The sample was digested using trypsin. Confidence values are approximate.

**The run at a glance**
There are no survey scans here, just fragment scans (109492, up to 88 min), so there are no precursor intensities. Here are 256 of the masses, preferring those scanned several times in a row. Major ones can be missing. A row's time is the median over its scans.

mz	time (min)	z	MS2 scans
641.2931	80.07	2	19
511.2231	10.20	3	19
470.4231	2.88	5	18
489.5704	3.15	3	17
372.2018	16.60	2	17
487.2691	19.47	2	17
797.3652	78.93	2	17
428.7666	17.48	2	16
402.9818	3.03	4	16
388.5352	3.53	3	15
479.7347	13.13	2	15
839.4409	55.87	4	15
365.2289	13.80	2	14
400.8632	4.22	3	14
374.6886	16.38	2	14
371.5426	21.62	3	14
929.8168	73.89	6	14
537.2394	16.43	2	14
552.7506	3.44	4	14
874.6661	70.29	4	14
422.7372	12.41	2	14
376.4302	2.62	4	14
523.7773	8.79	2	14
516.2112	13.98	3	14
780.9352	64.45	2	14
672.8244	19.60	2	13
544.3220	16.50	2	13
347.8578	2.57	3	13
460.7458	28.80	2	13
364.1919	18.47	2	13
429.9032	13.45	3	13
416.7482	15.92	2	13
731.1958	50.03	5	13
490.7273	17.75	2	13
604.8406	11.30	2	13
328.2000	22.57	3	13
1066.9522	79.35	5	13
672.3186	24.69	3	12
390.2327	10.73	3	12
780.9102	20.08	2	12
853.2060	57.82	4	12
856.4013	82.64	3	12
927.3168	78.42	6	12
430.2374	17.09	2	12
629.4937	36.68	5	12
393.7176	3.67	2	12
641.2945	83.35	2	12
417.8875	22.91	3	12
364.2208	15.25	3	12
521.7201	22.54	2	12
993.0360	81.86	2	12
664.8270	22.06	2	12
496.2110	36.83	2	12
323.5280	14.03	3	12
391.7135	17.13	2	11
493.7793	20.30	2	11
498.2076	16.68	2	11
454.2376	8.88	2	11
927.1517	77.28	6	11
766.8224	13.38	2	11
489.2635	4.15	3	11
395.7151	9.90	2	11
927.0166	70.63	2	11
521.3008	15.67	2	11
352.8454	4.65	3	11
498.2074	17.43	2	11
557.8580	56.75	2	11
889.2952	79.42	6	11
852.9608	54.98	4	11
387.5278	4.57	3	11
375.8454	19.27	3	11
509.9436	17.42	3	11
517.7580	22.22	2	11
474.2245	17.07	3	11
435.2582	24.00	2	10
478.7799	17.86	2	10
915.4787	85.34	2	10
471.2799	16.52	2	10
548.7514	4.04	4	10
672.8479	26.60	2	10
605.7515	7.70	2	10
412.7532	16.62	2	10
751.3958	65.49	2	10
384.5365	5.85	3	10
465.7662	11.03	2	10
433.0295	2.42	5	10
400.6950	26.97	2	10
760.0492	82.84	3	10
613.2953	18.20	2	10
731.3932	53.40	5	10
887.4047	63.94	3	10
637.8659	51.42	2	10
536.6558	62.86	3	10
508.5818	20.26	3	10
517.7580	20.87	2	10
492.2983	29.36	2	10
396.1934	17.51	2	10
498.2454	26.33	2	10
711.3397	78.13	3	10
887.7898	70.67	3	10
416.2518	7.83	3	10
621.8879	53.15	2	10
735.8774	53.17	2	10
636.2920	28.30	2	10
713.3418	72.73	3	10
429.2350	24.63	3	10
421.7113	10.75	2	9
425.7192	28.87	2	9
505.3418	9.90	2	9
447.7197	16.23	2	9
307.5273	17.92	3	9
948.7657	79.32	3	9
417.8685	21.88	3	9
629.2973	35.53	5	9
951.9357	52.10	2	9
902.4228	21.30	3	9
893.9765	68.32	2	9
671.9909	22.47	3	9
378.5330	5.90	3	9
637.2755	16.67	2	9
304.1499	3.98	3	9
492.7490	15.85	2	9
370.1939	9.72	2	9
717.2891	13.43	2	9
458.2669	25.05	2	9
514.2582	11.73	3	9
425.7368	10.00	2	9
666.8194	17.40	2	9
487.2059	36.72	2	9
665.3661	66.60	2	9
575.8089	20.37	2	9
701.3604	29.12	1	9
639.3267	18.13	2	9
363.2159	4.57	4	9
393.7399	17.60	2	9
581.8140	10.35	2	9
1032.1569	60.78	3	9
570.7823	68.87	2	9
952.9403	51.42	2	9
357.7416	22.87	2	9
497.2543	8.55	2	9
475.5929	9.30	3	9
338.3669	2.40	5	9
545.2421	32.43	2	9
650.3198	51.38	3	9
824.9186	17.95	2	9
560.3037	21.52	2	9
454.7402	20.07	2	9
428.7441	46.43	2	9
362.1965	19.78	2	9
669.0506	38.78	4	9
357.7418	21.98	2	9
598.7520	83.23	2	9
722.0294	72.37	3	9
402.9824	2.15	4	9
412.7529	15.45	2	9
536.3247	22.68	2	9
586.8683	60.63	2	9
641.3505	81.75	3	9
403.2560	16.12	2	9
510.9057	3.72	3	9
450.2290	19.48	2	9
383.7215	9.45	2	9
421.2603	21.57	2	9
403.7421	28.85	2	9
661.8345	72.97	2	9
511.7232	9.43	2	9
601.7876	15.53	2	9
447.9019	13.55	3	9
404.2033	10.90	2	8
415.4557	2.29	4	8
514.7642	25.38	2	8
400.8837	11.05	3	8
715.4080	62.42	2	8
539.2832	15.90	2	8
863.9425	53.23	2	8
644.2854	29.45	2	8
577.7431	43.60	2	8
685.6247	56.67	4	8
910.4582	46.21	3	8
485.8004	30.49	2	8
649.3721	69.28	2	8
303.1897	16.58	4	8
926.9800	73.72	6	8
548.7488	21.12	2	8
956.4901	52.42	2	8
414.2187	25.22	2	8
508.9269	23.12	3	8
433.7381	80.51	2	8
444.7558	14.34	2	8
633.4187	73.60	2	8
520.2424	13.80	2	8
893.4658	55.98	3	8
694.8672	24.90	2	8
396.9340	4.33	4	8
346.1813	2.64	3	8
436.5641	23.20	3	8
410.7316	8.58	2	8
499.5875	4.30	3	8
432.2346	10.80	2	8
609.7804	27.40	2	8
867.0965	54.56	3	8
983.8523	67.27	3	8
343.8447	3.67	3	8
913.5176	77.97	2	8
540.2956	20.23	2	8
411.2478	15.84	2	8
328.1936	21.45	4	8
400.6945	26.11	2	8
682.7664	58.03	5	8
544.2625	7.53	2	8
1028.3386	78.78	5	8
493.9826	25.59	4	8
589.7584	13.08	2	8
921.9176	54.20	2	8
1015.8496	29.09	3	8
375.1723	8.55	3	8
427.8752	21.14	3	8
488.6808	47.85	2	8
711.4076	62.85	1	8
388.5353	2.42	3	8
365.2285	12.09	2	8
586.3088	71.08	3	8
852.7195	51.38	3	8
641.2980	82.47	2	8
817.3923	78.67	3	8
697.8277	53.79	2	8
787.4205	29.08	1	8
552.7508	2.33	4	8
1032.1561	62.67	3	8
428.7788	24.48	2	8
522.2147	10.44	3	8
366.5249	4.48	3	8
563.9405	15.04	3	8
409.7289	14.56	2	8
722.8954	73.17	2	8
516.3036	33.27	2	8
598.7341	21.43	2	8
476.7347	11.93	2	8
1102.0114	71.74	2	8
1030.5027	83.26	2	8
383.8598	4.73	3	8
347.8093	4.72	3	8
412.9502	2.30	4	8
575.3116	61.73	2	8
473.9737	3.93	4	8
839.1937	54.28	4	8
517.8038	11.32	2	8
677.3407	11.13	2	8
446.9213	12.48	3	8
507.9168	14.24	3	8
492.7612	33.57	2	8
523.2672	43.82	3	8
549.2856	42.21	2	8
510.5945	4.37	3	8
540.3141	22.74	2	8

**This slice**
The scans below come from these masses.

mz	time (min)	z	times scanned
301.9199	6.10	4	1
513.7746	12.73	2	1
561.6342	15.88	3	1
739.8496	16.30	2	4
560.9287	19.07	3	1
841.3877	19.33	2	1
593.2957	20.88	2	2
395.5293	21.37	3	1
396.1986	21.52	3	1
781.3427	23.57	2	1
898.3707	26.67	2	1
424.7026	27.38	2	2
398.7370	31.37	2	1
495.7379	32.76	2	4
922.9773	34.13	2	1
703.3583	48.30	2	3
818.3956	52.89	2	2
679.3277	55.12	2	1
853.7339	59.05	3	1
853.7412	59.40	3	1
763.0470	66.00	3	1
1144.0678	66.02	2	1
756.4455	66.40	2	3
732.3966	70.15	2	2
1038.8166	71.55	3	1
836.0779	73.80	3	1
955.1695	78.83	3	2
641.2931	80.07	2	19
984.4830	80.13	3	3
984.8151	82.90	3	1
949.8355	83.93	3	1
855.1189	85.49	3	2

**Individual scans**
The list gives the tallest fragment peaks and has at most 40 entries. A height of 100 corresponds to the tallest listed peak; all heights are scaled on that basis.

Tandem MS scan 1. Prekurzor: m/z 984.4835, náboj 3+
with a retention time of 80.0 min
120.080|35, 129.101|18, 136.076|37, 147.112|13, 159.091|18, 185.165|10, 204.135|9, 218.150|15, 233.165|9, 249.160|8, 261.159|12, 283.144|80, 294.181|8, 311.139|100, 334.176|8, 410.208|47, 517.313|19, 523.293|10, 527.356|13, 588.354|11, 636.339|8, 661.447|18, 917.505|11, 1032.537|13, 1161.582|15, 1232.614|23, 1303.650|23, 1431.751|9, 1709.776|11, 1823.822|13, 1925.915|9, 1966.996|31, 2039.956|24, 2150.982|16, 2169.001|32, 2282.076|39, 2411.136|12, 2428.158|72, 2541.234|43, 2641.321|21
Peptide: FYVIFLENTDYDKAAEDESLAWLAK (confident)
Interpreted peaks: imm(F) at 120.080, y1-H2O at 129.101, imm(Y) at 136.076, y1 at 147.112, imm(W) at 159.091, y2 at 218.150, internal-IF-CO at 233.165, internal-IF at 261.159, a2 at 283.144, b2 at 311.139, b3 at 410.208, y4 at 517.313, b4 at 523.293, y5 at 588.354, y8 at 917.505, y9 at 1032.537, y10 at 1161.582, y11 at 1232.614, y12 at 1303.650, y13 at 1431.751, y17 at 1925.915, y18 at 2039.956, y19-H2O at 2150.982, y19 at 2169.001, y20 at 2282.076, y21-H2O at 2411.136, y23 at 2641.321

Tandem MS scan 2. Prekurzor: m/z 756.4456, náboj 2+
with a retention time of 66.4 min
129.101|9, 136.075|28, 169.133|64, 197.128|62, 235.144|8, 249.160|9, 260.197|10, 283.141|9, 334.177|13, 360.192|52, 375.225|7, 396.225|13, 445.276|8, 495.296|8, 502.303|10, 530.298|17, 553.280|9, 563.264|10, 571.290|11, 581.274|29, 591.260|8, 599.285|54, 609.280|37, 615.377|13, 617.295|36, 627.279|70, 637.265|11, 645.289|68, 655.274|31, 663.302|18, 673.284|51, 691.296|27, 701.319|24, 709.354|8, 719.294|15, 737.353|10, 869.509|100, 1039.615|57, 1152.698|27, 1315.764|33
Peptide: PVYLGLPANLVDLK (confident)
Interpreted peaks: y1-H2O at 129.101, imm(Y) at 136.075, a2 at 169.133, b2 at 197.128, y2 at 260.197, internal-PAN at 283.141, internal-YLG at 334.177, b3 at 360.192, y3 at 375.225, internal-LPAN at 396.225, internal-PANLV at 495.296, a5 at 502.303, b5 at 530.298, y8 at 869.509, y10 at 1039.615, y11 at 1152.698, y12 at 1315.764

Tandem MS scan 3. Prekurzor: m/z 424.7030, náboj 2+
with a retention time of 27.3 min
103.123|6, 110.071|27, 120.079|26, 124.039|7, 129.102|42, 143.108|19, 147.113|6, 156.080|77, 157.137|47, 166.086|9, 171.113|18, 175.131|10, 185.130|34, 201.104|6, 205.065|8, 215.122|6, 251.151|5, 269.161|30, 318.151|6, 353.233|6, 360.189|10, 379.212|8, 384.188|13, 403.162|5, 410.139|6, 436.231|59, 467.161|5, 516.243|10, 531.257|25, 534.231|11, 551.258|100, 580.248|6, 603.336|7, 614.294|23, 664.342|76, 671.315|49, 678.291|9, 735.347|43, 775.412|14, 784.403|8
Peptide: LGM[Oxidation]FDLH (confident)
Interpreted peaks: imm(H) at 110.071, imm(F) at 120.079, b2 at 171.113, y2-H2O at 251.151, y2 at 269.161, b3 at 318.151, y3 at 384.188, b5-CH4SO at 516.243, y4 at 531.257, b5 at 580.248, y5-CH4SO at 614.294, y6-CH4SO at 671.315, y5 at 678.291

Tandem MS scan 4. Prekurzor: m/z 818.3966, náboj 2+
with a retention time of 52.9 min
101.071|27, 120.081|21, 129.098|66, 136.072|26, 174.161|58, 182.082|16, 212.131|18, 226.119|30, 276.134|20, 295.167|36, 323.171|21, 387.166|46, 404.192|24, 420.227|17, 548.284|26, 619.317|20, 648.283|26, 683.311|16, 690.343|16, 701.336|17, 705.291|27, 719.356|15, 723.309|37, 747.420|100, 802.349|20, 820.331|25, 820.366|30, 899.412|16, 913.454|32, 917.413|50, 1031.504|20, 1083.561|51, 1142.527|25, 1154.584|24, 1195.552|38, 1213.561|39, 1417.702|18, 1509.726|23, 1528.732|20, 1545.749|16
Peptide: QFQFDGPPPQAGAIY (confident)
Interpreted peaks: a1 at 101.071, imm(F) at 120.081, y1 at 182.082, internal-PQ at 226.119, b2 at 276.134, y2 at 295.167, internal-PPQ at 323.171, b3-NH3 at 387.166, b3 at 404.192, internal-PPPQ at 420.227, internal-PPPQAG at 548.284, b5-H2O at 648.283, b6 at 723.309, b7-H2O at 802.349, b7 at 820.366, b8-H2O at 899.412, b8 at 917.413, b10 at 1142.527, b11-H2O at 1195.552, b11 at 1213.561

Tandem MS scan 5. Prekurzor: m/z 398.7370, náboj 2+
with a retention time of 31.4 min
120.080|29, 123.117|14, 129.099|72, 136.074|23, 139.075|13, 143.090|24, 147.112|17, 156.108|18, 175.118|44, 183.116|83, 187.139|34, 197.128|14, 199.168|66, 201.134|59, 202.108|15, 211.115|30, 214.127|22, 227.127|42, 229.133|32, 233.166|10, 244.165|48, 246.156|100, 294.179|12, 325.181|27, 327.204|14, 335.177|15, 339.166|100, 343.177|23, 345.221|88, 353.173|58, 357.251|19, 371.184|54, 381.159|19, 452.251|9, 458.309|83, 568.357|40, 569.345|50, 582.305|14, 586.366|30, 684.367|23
Peptide: [Gln->pyro-Glu]-QVQLVAR (confident)
Interpreted peaks: y1 at 175.118, a2 at 183.116, y2 at 246.156, b3 at 339.166, y3 at 345.221, b4 at 452.251, y4 at 458.309, y5-NH3 at 569.345, y5 at 586.366

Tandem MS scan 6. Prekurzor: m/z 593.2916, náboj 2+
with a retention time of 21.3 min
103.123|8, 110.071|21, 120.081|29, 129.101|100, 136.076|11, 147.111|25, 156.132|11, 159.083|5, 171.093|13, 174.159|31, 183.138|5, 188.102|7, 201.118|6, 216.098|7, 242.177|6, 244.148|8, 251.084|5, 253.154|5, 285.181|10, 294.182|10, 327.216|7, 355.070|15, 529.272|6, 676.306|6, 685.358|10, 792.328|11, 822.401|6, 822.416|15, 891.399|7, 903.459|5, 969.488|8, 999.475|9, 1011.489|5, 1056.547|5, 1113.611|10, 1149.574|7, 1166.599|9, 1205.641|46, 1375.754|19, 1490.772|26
Peptide: NTFHYEVFK at M+1 (confident)
Interpreted peaks: imm(H) at 110.071, imm(F) at 120.081, y1-H2O at 129.101, imm(Y) at 136.076, y1 at 147.111, a2 at 188.102, b2 at 216.098, y2 at 294.182, y5 at 685.358, b6 at 792.328, y6 at 822.416, b7 at 891.399, y7 at 969.488

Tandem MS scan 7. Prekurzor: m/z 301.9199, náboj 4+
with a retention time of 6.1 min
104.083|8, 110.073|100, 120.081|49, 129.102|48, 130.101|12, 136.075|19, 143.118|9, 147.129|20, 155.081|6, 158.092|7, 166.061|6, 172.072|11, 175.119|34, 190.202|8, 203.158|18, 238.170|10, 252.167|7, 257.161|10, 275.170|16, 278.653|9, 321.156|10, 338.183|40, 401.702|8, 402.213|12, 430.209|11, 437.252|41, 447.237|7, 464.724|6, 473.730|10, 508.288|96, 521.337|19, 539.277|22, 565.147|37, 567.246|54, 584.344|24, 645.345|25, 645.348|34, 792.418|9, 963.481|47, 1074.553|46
Peptide: IKGNFHAVYR (confident)
Interpreted peaks: imm(H) at 110.073, imm(F) at 120.081, imm(Y) at 136.075, y1-NH3 at 158.092, internal-GN at 172.072, y1 at 175.119, y2-NH3 at 321.156, y2 at 338.183, y3 at 437.252, internal-KGNF at 447.237, y8-NH3++ at 473.730, y4 at 508.288, y5 at 645.348, y6 at 792.418, y8 at 963.481, y9-NH3 at 1074.553

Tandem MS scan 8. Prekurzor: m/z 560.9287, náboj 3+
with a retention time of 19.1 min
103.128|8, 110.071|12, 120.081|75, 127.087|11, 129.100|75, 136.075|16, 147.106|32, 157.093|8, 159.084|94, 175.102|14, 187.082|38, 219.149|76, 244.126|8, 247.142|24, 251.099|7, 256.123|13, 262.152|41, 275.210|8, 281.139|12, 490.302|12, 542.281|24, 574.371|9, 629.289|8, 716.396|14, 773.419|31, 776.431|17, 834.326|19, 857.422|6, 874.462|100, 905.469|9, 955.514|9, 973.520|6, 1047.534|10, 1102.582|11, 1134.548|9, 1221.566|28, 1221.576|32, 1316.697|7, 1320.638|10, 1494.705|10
Peptide: DASSVSDNESDWLKK (probable)
Interpreted peaks: y2 at 275.210, y4 at 574.371, y6 at 776.431, y7 at 905.469, y9 at 1134.548, y10 at 1221.576, y11 at 1320.638, y13 at 1494.705

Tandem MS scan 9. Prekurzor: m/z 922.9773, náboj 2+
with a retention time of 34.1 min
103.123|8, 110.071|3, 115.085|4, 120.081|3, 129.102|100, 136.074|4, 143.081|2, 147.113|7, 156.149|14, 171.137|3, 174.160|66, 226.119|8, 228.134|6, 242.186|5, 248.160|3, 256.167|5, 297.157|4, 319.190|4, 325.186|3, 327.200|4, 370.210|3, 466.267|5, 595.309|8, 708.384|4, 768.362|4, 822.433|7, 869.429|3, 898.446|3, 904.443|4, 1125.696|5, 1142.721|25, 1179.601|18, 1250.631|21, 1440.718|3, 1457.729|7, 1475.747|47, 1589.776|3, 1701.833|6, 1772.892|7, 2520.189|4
Peptide: AALNPQAGSNVNIEFATK (confident)
Interpreted peaks: a2 at 115.085, imm(F) at 120.081, y1-H2O at 129.102, b2 at 143.081, y1 at 147.113, y2 at 248.160, b3 at 256.167, internal-PQA at 297.157, internal-LNP at 325.186, internal-VNI at 327.200, b4 at 370.210, y4 at 466.267, b6 at 595.309, y6 at 708.384, y7 at 822.433, y11 at 1179.601, b13 at 1250.631, y14-H2O at 1457.729, y14 at 1475.747, y15 at 1589.776

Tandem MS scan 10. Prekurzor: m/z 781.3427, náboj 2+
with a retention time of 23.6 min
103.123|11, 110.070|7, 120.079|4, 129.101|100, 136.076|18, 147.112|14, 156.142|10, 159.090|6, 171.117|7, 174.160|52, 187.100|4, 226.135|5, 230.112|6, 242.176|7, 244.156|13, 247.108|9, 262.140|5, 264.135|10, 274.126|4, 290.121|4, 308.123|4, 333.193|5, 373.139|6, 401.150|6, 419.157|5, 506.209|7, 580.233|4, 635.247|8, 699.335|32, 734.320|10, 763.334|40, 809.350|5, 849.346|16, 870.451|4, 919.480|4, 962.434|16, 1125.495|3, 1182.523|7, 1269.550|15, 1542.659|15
Peptide: QYSGYLDVEDEDK at M+1 (confident)
Interpreted peaks: y1-H2O at 129.101, imm(Y) at 136.076, y1 at 147.112, y2 at 262.140, a2 at 264.135, internal-YSG at 308.123, b4-NH3 at 419.157, y4 at 506.209, y5 at 635.247, y6 at 734.320, b7-H2O at 809.350, y7 at 849.346, y8 at 962.434, y9 at 1125.495, y10 at 1182.523, y11 at 1269.550

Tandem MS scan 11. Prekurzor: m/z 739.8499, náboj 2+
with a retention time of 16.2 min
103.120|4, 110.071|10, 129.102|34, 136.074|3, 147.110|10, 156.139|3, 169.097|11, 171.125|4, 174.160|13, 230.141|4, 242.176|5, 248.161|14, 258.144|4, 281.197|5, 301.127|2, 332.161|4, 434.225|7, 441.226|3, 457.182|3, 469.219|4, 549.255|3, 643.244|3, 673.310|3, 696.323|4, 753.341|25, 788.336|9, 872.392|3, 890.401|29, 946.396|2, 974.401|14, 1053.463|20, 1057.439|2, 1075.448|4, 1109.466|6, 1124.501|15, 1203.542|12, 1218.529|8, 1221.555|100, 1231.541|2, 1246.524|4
Peptide: SGIPAYHGFDGETK (confident)
Interpreted peaks: imm(H) at 110.071, y1-H2O at 129.102, imm(Y) at 136.074, internal-PA at 169.097, y2 at 248.161, b3 at 258.144, internal-YH at 301.127, internal-PAY at 332.161, y4 at 434.225, internal-HGFD at 457.182, internal-PAYH at 469.219, y5 at 549.255, internal-PAYHGF at 673.310, y6 at 696.323, y7 at 753.341, y8-H2O at 872.392, y8 at 890.401, y9 at 1053.463, y10 at 1124.501, y11-H2O at 1203.542, y11 at 1221.555, b12 at 1231.541

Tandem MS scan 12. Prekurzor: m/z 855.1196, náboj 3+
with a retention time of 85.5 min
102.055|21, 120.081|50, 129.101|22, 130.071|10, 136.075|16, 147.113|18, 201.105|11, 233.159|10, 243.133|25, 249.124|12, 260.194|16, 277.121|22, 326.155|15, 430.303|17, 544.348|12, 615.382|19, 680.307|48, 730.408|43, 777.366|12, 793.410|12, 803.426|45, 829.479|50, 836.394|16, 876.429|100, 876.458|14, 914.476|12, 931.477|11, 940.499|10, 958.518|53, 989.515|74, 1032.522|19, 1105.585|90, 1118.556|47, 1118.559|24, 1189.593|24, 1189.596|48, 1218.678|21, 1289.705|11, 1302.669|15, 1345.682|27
Peptide: GVPPMPAGEPVLEAIFEVDANGILK (confident)
Interpreted peaks: imm(E) at 102.055, imm(F) at 120.081, a2 at 129.101, y1 at 147.113, internal-LE at 243.133, internal-FE-CO at 249.124, y2 at 260.194, internal-FE at 277.121, internal-PPM at 326.155, y4 at 430.303, y5 at 544.348, y6 at 615.382, y7 at 730.408, y8 at 829.479, b9 at 836.394, y9-H2O at 940.499, y9 at 958.518, b11 at 1032.522, y10 at 1105.585, y11 at 1218.678, y12 at 1289.705, b14 at 1345.682

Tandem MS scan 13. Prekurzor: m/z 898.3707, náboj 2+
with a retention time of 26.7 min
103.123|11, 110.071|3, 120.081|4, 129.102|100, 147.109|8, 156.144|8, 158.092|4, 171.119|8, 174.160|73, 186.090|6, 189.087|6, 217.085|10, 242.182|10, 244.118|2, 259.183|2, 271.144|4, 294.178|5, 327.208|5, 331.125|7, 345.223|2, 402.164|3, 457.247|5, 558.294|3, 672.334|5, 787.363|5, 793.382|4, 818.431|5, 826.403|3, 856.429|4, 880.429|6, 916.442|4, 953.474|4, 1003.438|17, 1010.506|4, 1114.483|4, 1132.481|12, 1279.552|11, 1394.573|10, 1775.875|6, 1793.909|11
Peptide: SENADFESEDNTYFK (confident)
Interpreted peaks: imm(F) at 120.081, y1-H2O at 129.102, a2 at 189.087, b2 at 217.085, y2 at 294.178, b3 at 331.125, b4 at 402.164, y3 at 457.247, y4 at 558.294, y5 at 672.334, y6 at 787.363, y8 at 1003.438, y9-H2O at 1114.483, y9 at 1132.481, y10 at 1279.552, y11 at 1394.573

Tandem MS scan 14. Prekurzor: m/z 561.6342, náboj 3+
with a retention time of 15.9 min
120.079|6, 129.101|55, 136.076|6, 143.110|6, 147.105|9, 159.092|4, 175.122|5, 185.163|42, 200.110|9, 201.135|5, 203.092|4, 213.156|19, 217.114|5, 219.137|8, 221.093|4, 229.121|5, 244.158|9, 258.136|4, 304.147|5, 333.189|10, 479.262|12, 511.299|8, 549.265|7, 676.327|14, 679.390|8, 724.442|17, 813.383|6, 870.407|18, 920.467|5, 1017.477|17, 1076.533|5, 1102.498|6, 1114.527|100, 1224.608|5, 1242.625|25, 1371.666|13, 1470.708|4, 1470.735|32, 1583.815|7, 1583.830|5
Peptide: VIVEKPFGHDLDSAR (confident)
Interpreted peaks: imm(F) at 120.079, y1 at 175.122, a2 at 185.163, internal-VE at 229.121, y3 at 333.189, y6 at 676.327, y7 at 813.383, y8 at 870.407, y9 at 1017.477, y10 at 1114.527, y11-H2O at 1224.608, y11 at 1242.625, y12 at 1371.666, y13 at 1470.735, y14 at 1583.815

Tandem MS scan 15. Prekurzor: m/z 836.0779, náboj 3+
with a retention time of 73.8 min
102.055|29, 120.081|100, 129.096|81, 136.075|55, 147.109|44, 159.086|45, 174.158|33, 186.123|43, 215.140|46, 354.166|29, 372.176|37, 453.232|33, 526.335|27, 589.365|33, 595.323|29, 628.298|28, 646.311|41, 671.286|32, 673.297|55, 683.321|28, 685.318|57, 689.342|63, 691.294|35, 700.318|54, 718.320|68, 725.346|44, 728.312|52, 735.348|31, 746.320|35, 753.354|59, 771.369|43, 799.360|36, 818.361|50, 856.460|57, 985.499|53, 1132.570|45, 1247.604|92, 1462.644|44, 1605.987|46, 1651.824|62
Peptide: EIEVAFPSASNIDFEFTQYAVK at M+1 (probable)
Interpreted peaks: a1 at 102.055, imm(F) at 120.081, imm(Y) at 136.075, a2 at 215.140, b3-H2O at 354.166, b3 at 372.176, b4-H2O at 453.232, b6 at 689.342, y7 at 856.460, y8 at 985.499, y9 at 1132.570, y10 at 1247.604

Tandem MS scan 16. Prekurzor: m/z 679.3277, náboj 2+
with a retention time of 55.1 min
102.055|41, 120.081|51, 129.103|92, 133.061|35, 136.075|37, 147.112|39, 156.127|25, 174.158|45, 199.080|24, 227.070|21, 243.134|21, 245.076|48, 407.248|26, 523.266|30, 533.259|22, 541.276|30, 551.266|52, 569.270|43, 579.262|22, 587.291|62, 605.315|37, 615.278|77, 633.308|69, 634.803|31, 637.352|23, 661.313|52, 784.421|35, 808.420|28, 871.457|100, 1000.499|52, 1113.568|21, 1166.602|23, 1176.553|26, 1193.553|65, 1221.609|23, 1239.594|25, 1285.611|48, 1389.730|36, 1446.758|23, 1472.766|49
Peptide: EDLESFETFIK (confident)
Interpreted peaks: a1 at 102.055, imm(F) at 120.081, y1-H2O at 129.103, y1 at 147.112, b2 at 245.076, y5 at 637.352, y6 at 784.421, y7 at 871.457, y8 at 1000.499, y9 at 1113.568

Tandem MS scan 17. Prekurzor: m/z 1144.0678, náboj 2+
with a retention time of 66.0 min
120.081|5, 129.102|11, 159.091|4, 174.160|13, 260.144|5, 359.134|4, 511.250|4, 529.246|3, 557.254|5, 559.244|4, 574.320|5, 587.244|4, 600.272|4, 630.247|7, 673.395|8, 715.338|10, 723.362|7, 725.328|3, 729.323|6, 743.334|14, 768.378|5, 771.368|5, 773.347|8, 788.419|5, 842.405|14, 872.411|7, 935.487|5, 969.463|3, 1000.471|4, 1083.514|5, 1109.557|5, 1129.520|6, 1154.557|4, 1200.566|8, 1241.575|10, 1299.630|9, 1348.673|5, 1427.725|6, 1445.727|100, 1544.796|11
Peptide: AAIEDGWVPGENLFDVQEAVK (probable)
Interpreted peaks: imm(F) at 120.081, y1-H2O at 129.102, imm(W) at 159.091, internal-DGW at 359.134, internal-PGENL at 511.250, b6 at 557.254, y5 at 574.320, y6 at 673.395, a7 at 715.338, y13++ at 723.362, b7-H2O at 725.328, b7 at 743.334, y7 at 788.419, b8 at 842.405, y8 at 935.487, y12 at 1348.673, y13-H2O at 1427.725, y13 at 1445.727, y14 at 1544.796

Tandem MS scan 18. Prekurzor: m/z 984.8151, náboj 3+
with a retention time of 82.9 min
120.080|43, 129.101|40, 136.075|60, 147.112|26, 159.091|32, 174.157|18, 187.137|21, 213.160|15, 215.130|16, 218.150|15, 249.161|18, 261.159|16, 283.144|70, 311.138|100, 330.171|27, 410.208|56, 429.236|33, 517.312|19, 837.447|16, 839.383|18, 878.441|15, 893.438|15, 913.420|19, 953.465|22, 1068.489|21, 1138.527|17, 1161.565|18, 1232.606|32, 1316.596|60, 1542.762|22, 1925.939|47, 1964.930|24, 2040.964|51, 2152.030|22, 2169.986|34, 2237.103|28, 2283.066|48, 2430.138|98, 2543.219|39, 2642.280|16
Compared with scan 1, this peptide measures about 0.99 Da heavier. The peaks in common include that scan's b2, b3, y1, y2, y4, y10, y11 and y17. Moved by the same mass: that scan's y18 to 2040.964, y19 to 2169.986, y20 to 2283.066, y23 to 2642.280.
Peptide: FYVIFLEN[Deamidated]TDYDKAAEDESLAWLAK (likely); else FYVIFLENTDYDKAAEDESLAWLAK at M+1 (unlikely)
The 1 Da shift has two readings: isotope or deamidation.
Interpreted peaks under the best match: imm(F) at 120.080, y1-H2O at 129.101, imm(Y) at 136.075, y1 at 147.112, imm(W) at 159.091, internal-VI at 213.160, y2 at 218.150, internal-IF at 261.159, a2 at 283.144, b2 at 311.138, b3 at 410.208, y4 at 517.312, y10 at 1161.565, y11 at 1232.606, y17 at 1925.939, y18 at 2040.964, y19 at 2169.986, y20 at 2283.066, y21 at 2430.138, y22 at 2543.219, y23 at 2642.280

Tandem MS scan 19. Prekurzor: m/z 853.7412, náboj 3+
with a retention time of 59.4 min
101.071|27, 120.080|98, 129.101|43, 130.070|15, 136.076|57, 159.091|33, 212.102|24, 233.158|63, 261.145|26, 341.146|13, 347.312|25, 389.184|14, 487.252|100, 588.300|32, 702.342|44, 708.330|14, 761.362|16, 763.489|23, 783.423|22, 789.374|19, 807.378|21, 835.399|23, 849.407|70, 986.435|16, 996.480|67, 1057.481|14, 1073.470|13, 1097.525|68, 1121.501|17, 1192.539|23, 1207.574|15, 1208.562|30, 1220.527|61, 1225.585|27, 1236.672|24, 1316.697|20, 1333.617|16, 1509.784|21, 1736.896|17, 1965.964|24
Peptide: FLDM[Oxidation]GKDYYALQTFFNTPNEK at M+1 (probable)
Interpreted peaks: imm(Q) at 101.071, imm(F) at 120.080, y1-H2O at 129.101, y2-NH3++ at 130.070, imm(Y) at 136.076, internal-PN at 212.102, internal-PNE at 341.146, y4 at 487.252, y5 at 588.300, y6 at 702.342, b6 at 708.330, y7 at 849.407, b8 at 986.435, y8 at 996.480, y9 at 1097.525, a10 at 1192.539, y10-H2O at 1207.574, y10-NH3 at 1208.562, b10 at 1220.527, y10 at 1225.585, b11 at 1333.617

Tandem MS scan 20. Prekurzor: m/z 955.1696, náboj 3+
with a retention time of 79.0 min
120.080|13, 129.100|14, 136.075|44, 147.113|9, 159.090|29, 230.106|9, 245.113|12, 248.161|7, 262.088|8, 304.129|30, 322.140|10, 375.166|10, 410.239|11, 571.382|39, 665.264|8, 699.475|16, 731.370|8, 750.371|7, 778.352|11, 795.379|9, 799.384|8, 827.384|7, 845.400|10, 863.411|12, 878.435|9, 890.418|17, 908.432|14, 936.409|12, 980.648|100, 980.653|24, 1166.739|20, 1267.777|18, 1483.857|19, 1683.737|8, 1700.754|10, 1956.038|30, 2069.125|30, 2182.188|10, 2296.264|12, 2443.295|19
Peptide: GTYVM[Oxidation]NLLSDAAQSETWPALKPLLTK (confident)
Interpreted peaks: imm(Y) at 136.075, y1 at 147.113, imm(W) at 159.090, y2 at 248.161, internal-M[Oxidation]N at 262.088, b3-H2O at 304.129, b3 at 322.140, y5 at 571.382, b6-NH3 at 665.264, y6 at 699.475, b7-CH4SO at 731.370, b7-NH3 at 778.352, b7 at 795.379, y9 at 980.648, y10 at 1166.739, y11 at 1267.777, y13 at 1483.857, y18 at 1956.038, y19 at 2069.125, y20 at 2182.188, y21 at 2296.264, y22 at 2443.295

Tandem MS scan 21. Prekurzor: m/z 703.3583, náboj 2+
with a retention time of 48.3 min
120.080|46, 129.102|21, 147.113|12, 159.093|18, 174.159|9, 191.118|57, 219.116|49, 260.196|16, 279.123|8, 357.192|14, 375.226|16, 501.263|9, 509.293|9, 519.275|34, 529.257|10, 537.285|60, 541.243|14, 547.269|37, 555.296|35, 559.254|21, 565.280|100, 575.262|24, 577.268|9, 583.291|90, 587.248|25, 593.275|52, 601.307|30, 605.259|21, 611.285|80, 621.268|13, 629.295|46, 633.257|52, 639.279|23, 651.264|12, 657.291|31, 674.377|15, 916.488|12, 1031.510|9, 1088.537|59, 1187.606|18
Peptide: AFVGDNQWIDLK (confident)
Interpreted peaks: imm(F) at 120.080, y1-H2O at 129.102, y1 at 147.113, imm(W) at 159.093, a2 at 191.118, b2 at 219.116, y2 at 260.196, b4-H2O at 357.192, y3 at 375.226, b6-NH3 at 587.248, y7 at 916.488, y9 at 1088.537, y10 at 1187.606

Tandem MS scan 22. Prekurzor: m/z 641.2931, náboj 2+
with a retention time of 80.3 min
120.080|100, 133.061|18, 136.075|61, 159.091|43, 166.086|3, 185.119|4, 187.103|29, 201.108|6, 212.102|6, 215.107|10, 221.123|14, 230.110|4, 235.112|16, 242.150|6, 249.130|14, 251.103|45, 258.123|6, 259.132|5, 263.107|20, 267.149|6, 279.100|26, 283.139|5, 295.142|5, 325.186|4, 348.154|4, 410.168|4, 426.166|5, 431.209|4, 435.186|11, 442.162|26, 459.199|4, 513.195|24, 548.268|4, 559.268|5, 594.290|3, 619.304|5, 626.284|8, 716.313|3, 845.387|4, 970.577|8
Peptide: no confident match

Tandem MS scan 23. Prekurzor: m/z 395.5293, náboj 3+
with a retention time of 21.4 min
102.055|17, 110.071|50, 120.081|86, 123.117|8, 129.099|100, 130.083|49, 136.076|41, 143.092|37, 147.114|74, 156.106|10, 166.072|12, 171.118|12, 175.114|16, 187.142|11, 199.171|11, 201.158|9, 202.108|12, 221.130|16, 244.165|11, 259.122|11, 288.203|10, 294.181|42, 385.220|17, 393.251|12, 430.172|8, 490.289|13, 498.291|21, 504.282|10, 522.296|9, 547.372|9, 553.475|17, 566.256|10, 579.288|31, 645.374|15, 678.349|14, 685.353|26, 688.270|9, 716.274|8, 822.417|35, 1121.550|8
Peptide: NTFHYEVFK (confident)
Interpreted peaks: imm(E) at 102.055, imm(H) at 110.071, imm(F) at 120.081, imm(Y) at 136.076, y1 at 147.114, y2 at 294.181, y3 at 393.251, internal-HYE at 430.172, y4-H2O at 504.282, y4 at 522.296, y5 at 685.353, y6 at 822.417

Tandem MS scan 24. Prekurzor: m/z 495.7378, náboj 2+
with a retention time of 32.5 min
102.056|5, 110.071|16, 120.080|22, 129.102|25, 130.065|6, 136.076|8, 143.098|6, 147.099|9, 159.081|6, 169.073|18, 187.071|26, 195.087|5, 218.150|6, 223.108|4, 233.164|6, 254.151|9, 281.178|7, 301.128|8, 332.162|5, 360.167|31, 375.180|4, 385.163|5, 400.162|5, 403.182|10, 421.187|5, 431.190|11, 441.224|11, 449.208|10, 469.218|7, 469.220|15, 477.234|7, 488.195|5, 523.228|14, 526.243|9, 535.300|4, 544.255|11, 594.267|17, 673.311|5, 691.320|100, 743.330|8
Peptide: EGIPAYHGF (confident)
Interpreted peaks: a1 at 102.056, imm(H) at 110.071, imm(F) at 120.080, imm(Y) at 136.076, b2 at 187.071, internal-HG at 195.087, y2 at 223.108, internal-YH at 301.128, internal-PAY at 332.162, y3 at 360.167, internal-PAYH at 469.220, y4 at 523.228, internal-PAYHG at 526.243, y5 at 594.267, y6 at 691.320

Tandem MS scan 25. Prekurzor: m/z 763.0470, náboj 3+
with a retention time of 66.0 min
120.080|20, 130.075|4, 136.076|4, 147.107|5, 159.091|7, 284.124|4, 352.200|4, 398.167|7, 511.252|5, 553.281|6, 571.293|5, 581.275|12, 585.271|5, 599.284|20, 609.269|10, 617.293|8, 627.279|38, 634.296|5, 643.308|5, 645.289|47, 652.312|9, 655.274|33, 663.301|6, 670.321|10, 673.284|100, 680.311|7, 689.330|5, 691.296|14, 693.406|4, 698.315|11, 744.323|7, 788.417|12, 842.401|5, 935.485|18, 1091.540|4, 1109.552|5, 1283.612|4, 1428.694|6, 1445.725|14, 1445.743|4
The same neutral mass as scan 17, at another charge and at about the same time. The peaks in common include scan 17's b8, y7, y8 and y13.
Peptide: AAIEDGWVPGENLFDVQEAVK (possible)
Interpreted peaks: imm(F) at 120.080, imm(W) at 159.091, y7 at 788.417, b8 at 842.401, y8 at 935.485, y13-NH3 at 1428.694, y13 at 1445.725

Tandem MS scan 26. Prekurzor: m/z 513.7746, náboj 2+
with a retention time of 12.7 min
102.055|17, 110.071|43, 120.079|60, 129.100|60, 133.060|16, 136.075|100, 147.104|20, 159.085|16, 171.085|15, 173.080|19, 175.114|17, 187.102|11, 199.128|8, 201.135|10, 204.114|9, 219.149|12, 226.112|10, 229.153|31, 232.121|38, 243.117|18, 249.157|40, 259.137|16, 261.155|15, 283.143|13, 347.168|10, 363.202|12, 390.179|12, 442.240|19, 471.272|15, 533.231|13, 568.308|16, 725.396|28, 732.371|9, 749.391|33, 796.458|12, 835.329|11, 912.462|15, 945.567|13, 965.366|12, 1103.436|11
Peptide: LYNQFVNK at M+1 (possible)
Interpreted peaks: imm(F) at 120.079, imm(Y) at 136.075, a2 at 249.157, y2 at 261.155, a3 at 363.202, internal-NQF at 390.179, y6-NH3 at 732.371, y6 at 749.391, y7 at 912.462

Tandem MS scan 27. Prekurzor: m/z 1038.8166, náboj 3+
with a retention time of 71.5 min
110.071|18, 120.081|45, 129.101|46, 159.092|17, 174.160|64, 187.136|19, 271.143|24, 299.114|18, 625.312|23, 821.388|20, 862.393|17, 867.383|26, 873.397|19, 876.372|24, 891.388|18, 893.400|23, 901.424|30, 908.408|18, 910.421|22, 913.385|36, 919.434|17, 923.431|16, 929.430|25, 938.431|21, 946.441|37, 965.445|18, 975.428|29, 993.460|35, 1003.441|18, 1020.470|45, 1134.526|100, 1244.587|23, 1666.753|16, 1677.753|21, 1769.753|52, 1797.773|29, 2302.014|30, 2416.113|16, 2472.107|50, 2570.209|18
Peptide: GW[Oxidation]GINVAVFEAFDEDWKPNTSGTSDVEK (unlikely)
Interpreted peaks: imm(F) at 120.081, y1-H2O at 129.101, imm(W) at 159.092, b3-H2O at 299.114, b6-H2O at 625.312, y9 at 923.431, y11 at 1134.526, y20 at 2302.014, y22 at 2472.107

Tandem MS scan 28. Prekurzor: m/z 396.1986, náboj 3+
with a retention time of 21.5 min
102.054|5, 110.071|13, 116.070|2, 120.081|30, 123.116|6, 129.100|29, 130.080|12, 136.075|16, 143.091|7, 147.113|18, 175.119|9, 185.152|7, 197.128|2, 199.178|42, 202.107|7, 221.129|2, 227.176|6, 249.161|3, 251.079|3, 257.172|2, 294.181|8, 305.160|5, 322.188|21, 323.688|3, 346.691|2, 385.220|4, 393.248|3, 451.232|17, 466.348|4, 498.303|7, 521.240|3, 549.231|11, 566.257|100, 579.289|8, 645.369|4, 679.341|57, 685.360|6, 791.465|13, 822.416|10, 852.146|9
Peptide: NTFHYEVFK at M+2 (likely)
Interpreted peaks: imm(E) at 102.054, imm(H) at 110.071, imm(F) at 120.081, imm(Y) at 136.075, y1 at 147.113, y3++ at 197.128, y2 at 294.181, y3 at 393.248, y5 at 685.360, y6 at 822.416

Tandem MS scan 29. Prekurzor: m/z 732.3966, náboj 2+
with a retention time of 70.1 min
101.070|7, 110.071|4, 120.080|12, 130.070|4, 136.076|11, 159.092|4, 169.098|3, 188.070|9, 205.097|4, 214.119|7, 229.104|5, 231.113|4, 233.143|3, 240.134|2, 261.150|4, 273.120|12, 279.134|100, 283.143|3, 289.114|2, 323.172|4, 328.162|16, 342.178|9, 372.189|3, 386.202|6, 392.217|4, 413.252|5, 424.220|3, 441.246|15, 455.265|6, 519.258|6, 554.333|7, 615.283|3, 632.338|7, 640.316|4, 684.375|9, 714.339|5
Peptide: VNNLIFVSGQIPY (confident)
Interpreted peaks: imm(Q) at 101.070, imm(F) at 120.080, imm(Y) at 136.076, b2 at 214.119, internal-SGQ at 273.120, y2 at 279.134, b3 at 328.162, internal-NNL at 342.178, internal-VSGQ at 372.189, internal-SGQI at 386.202, y3 at 392.217, a4 at 413.252, b4-NH3 at 424.220, b4 at 441.246, internal-NNLI at 455.265, b5 at 554.333, b6-NH3 at 684.375

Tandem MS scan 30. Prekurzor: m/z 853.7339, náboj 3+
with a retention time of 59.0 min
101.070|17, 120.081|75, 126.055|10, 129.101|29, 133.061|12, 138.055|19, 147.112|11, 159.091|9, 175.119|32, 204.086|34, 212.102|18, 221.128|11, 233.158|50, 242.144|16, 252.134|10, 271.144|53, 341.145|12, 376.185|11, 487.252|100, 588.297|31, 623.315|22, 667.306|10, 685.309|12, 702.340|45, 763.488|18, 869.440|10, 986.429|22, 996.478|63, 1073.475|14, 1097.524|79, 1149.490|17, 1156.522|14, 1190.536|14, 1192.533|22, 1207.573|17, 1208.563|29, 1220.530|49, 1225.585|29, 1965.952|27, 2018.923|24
Peptide: FLDM[Oxidation]GKDYYALQTFFNTPNEK at M+1 (confident)
Interpreted peaks: imm(Q) at 101.070, imm(F) at 120.081, y1-H2O at 129.101, y1 at 147.112, internal-PN at 212.102, internal-PNE at 341.145, b3 at 376.185, y4 at 487.252, y5 at 588.297, b11++ at 667.306, y6-NH3 at 685.309, y6 at 702.340, b8 at 986.429, y8 at 996.478, y9 at 1097.524, b9 at 1149.490, b10-CH4SO at 1156.522, a10 at 1192.533, y10-H2O at 1207.573, y10-NH3 at 1208.563, b10 at 1220.530, y10 at 1225.585, y17-NH3 at 2018.923

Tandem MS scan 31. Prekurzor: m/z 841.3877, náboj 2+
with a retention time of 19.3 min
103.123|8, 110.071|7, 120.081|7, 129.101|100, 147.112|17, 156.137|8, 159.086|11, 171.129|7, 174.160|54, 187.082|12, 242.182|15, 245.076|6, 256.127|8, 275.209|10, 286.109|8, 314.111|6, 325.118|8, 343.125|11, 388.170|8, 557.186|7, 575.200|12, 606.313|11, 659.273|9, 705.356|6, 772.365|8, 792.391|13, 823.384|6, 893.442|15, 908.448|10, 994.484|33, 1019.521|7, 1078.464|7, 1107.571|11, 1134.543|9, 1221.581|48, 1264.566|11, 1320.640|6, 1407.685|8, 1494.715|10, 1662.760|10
Peptide: DASSVSDNESDWLKK at M+1 (confident)
Interpreted peaks: y1-H2O at 129.101, y1 at 147.112, y2 at 275.209, b4-H2O at 343.125, y8 at 1019.521, y9 at 1134.543, y10 at 1221.581, y11 at 1320.640, y12 at 1407.685, y13 at 1494.715

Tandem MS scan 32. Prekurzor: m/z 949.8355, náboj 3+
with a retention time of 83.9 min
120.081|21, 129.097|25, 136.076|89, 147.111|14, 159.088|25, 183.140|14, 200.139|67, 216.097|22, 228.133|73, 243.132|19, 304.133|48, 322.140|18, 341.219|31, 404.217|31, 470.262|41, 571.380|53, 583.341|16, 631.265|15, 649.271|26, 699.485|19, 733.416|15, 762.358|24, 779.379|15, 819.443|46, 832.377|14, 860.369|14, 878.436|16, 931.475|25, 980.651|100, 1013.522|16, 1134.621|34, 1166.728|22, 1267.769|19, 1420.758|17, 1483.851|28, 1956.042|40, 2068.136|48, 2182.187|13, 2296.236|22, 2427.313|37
Against scan 20, this peptide measures about 16.00 Da lighter. Shared peaks include scan 20's y6, y9, y10, y11, y13, y18, y20 and y21. Moved by the same mass: that scan's b7 to 779.379, y22 to 2427.313.
Peptide: GTYVMNLLSDAAQSETWPALKPLLTK (confident)
Interpreted peaks: imm(Y) at 136.076, y1 at 147.111, internal-NL-CO at 200.139, internal-QS at 216.097, internal-NL at 228.133, b3-H2O at 304.133, b3 at 322.140, internal-NLL at 341.219, y5 at 571.380, b6-NH3 at 649.271, y6 at 699.485, y13-H2O++ at 733.416, b7-NH3 at 762.358, b7 at 779.379, y9 at 980.651, y10 at 1166.728, y11 at 1267.769, y13 at 1483.851, y18 at 1956.042, y20 at 2182.187, y21 at 2296.236, y22 at 2427.313

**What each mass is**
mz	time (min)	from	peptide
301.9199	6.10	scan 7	IKGNFHAVYR
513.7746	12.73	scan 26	LYNQFVNK at M+1 (uncertain)
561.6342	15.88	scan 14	VIVEKPFGHDLDSAR
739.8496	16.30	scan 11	SGIPAYHGFDGETK
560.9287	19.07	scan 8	DASSVSDNESDWLKK
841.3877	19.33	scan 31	DASSVSDNESDWLKK at M+1
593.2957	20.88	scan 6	NTFHYEVFK at M+1
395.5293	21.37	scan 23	NTFHYEVFK
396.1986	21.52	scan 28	NTFHYEVFK at M+2 (uncertain)
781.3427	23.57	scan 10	QYSGYLDVEDEDK at M+1
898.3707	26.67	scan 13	SENADFESEDNTYFK
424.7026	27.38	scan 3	LGM[Oxidation]FDLH
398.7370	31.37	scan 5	[Gln->pyro-Glu]-QVQLVAR
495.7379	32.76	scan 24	EGIPAYHGF
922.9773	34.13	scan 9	AALNPQAGSNVNIEFATK
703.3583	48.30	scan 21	AFVGDNQWIDLK
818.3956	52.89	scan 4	QFQFDGPPPQAGAIY
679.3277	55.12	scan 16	EDLESFETFIK
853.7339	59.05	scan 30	FLDM[Oxidation]GKDYYALQTFFNTPNEK at M+1
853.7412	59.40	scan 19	FLDM[Oxidation]GKDYYALQTFFNTPNEK at M+1
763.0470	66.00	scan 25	AAIEDGWVPGENLFDVQEAVK (uncertain)
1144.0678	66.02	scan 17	AAIEDGWVPGENLFDVQEAVK
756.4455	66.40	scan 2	PVYLGLPANLVDLK
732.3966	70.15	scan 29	VNNLIFVSGQIPY
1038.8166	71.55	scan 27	GW[Oxidation]GINVAVFEAFDEDWKPNTSGTSDVEK (only a guess)
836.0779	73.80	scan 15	EIEVAFPSASNIDFEFTQYAVK at M+1
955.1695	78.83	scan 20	GTYVM[Oxidation]NLLSDAAQSETWPALKPLLTK
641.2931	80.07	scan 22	unlabelled
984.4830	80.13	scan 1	FYVIFLENTDYDKAAEDESLAWLAK
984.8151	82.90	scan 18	FYVIFLEN[Deamidated]TDYDKAAEDESLAWLAK (uncertain)
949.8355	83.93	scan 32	GTYVMNLLSDAAQSETWPALKPLLTK
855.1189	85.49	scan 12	GVPPMPAGEPVLEAIFEVDANGILK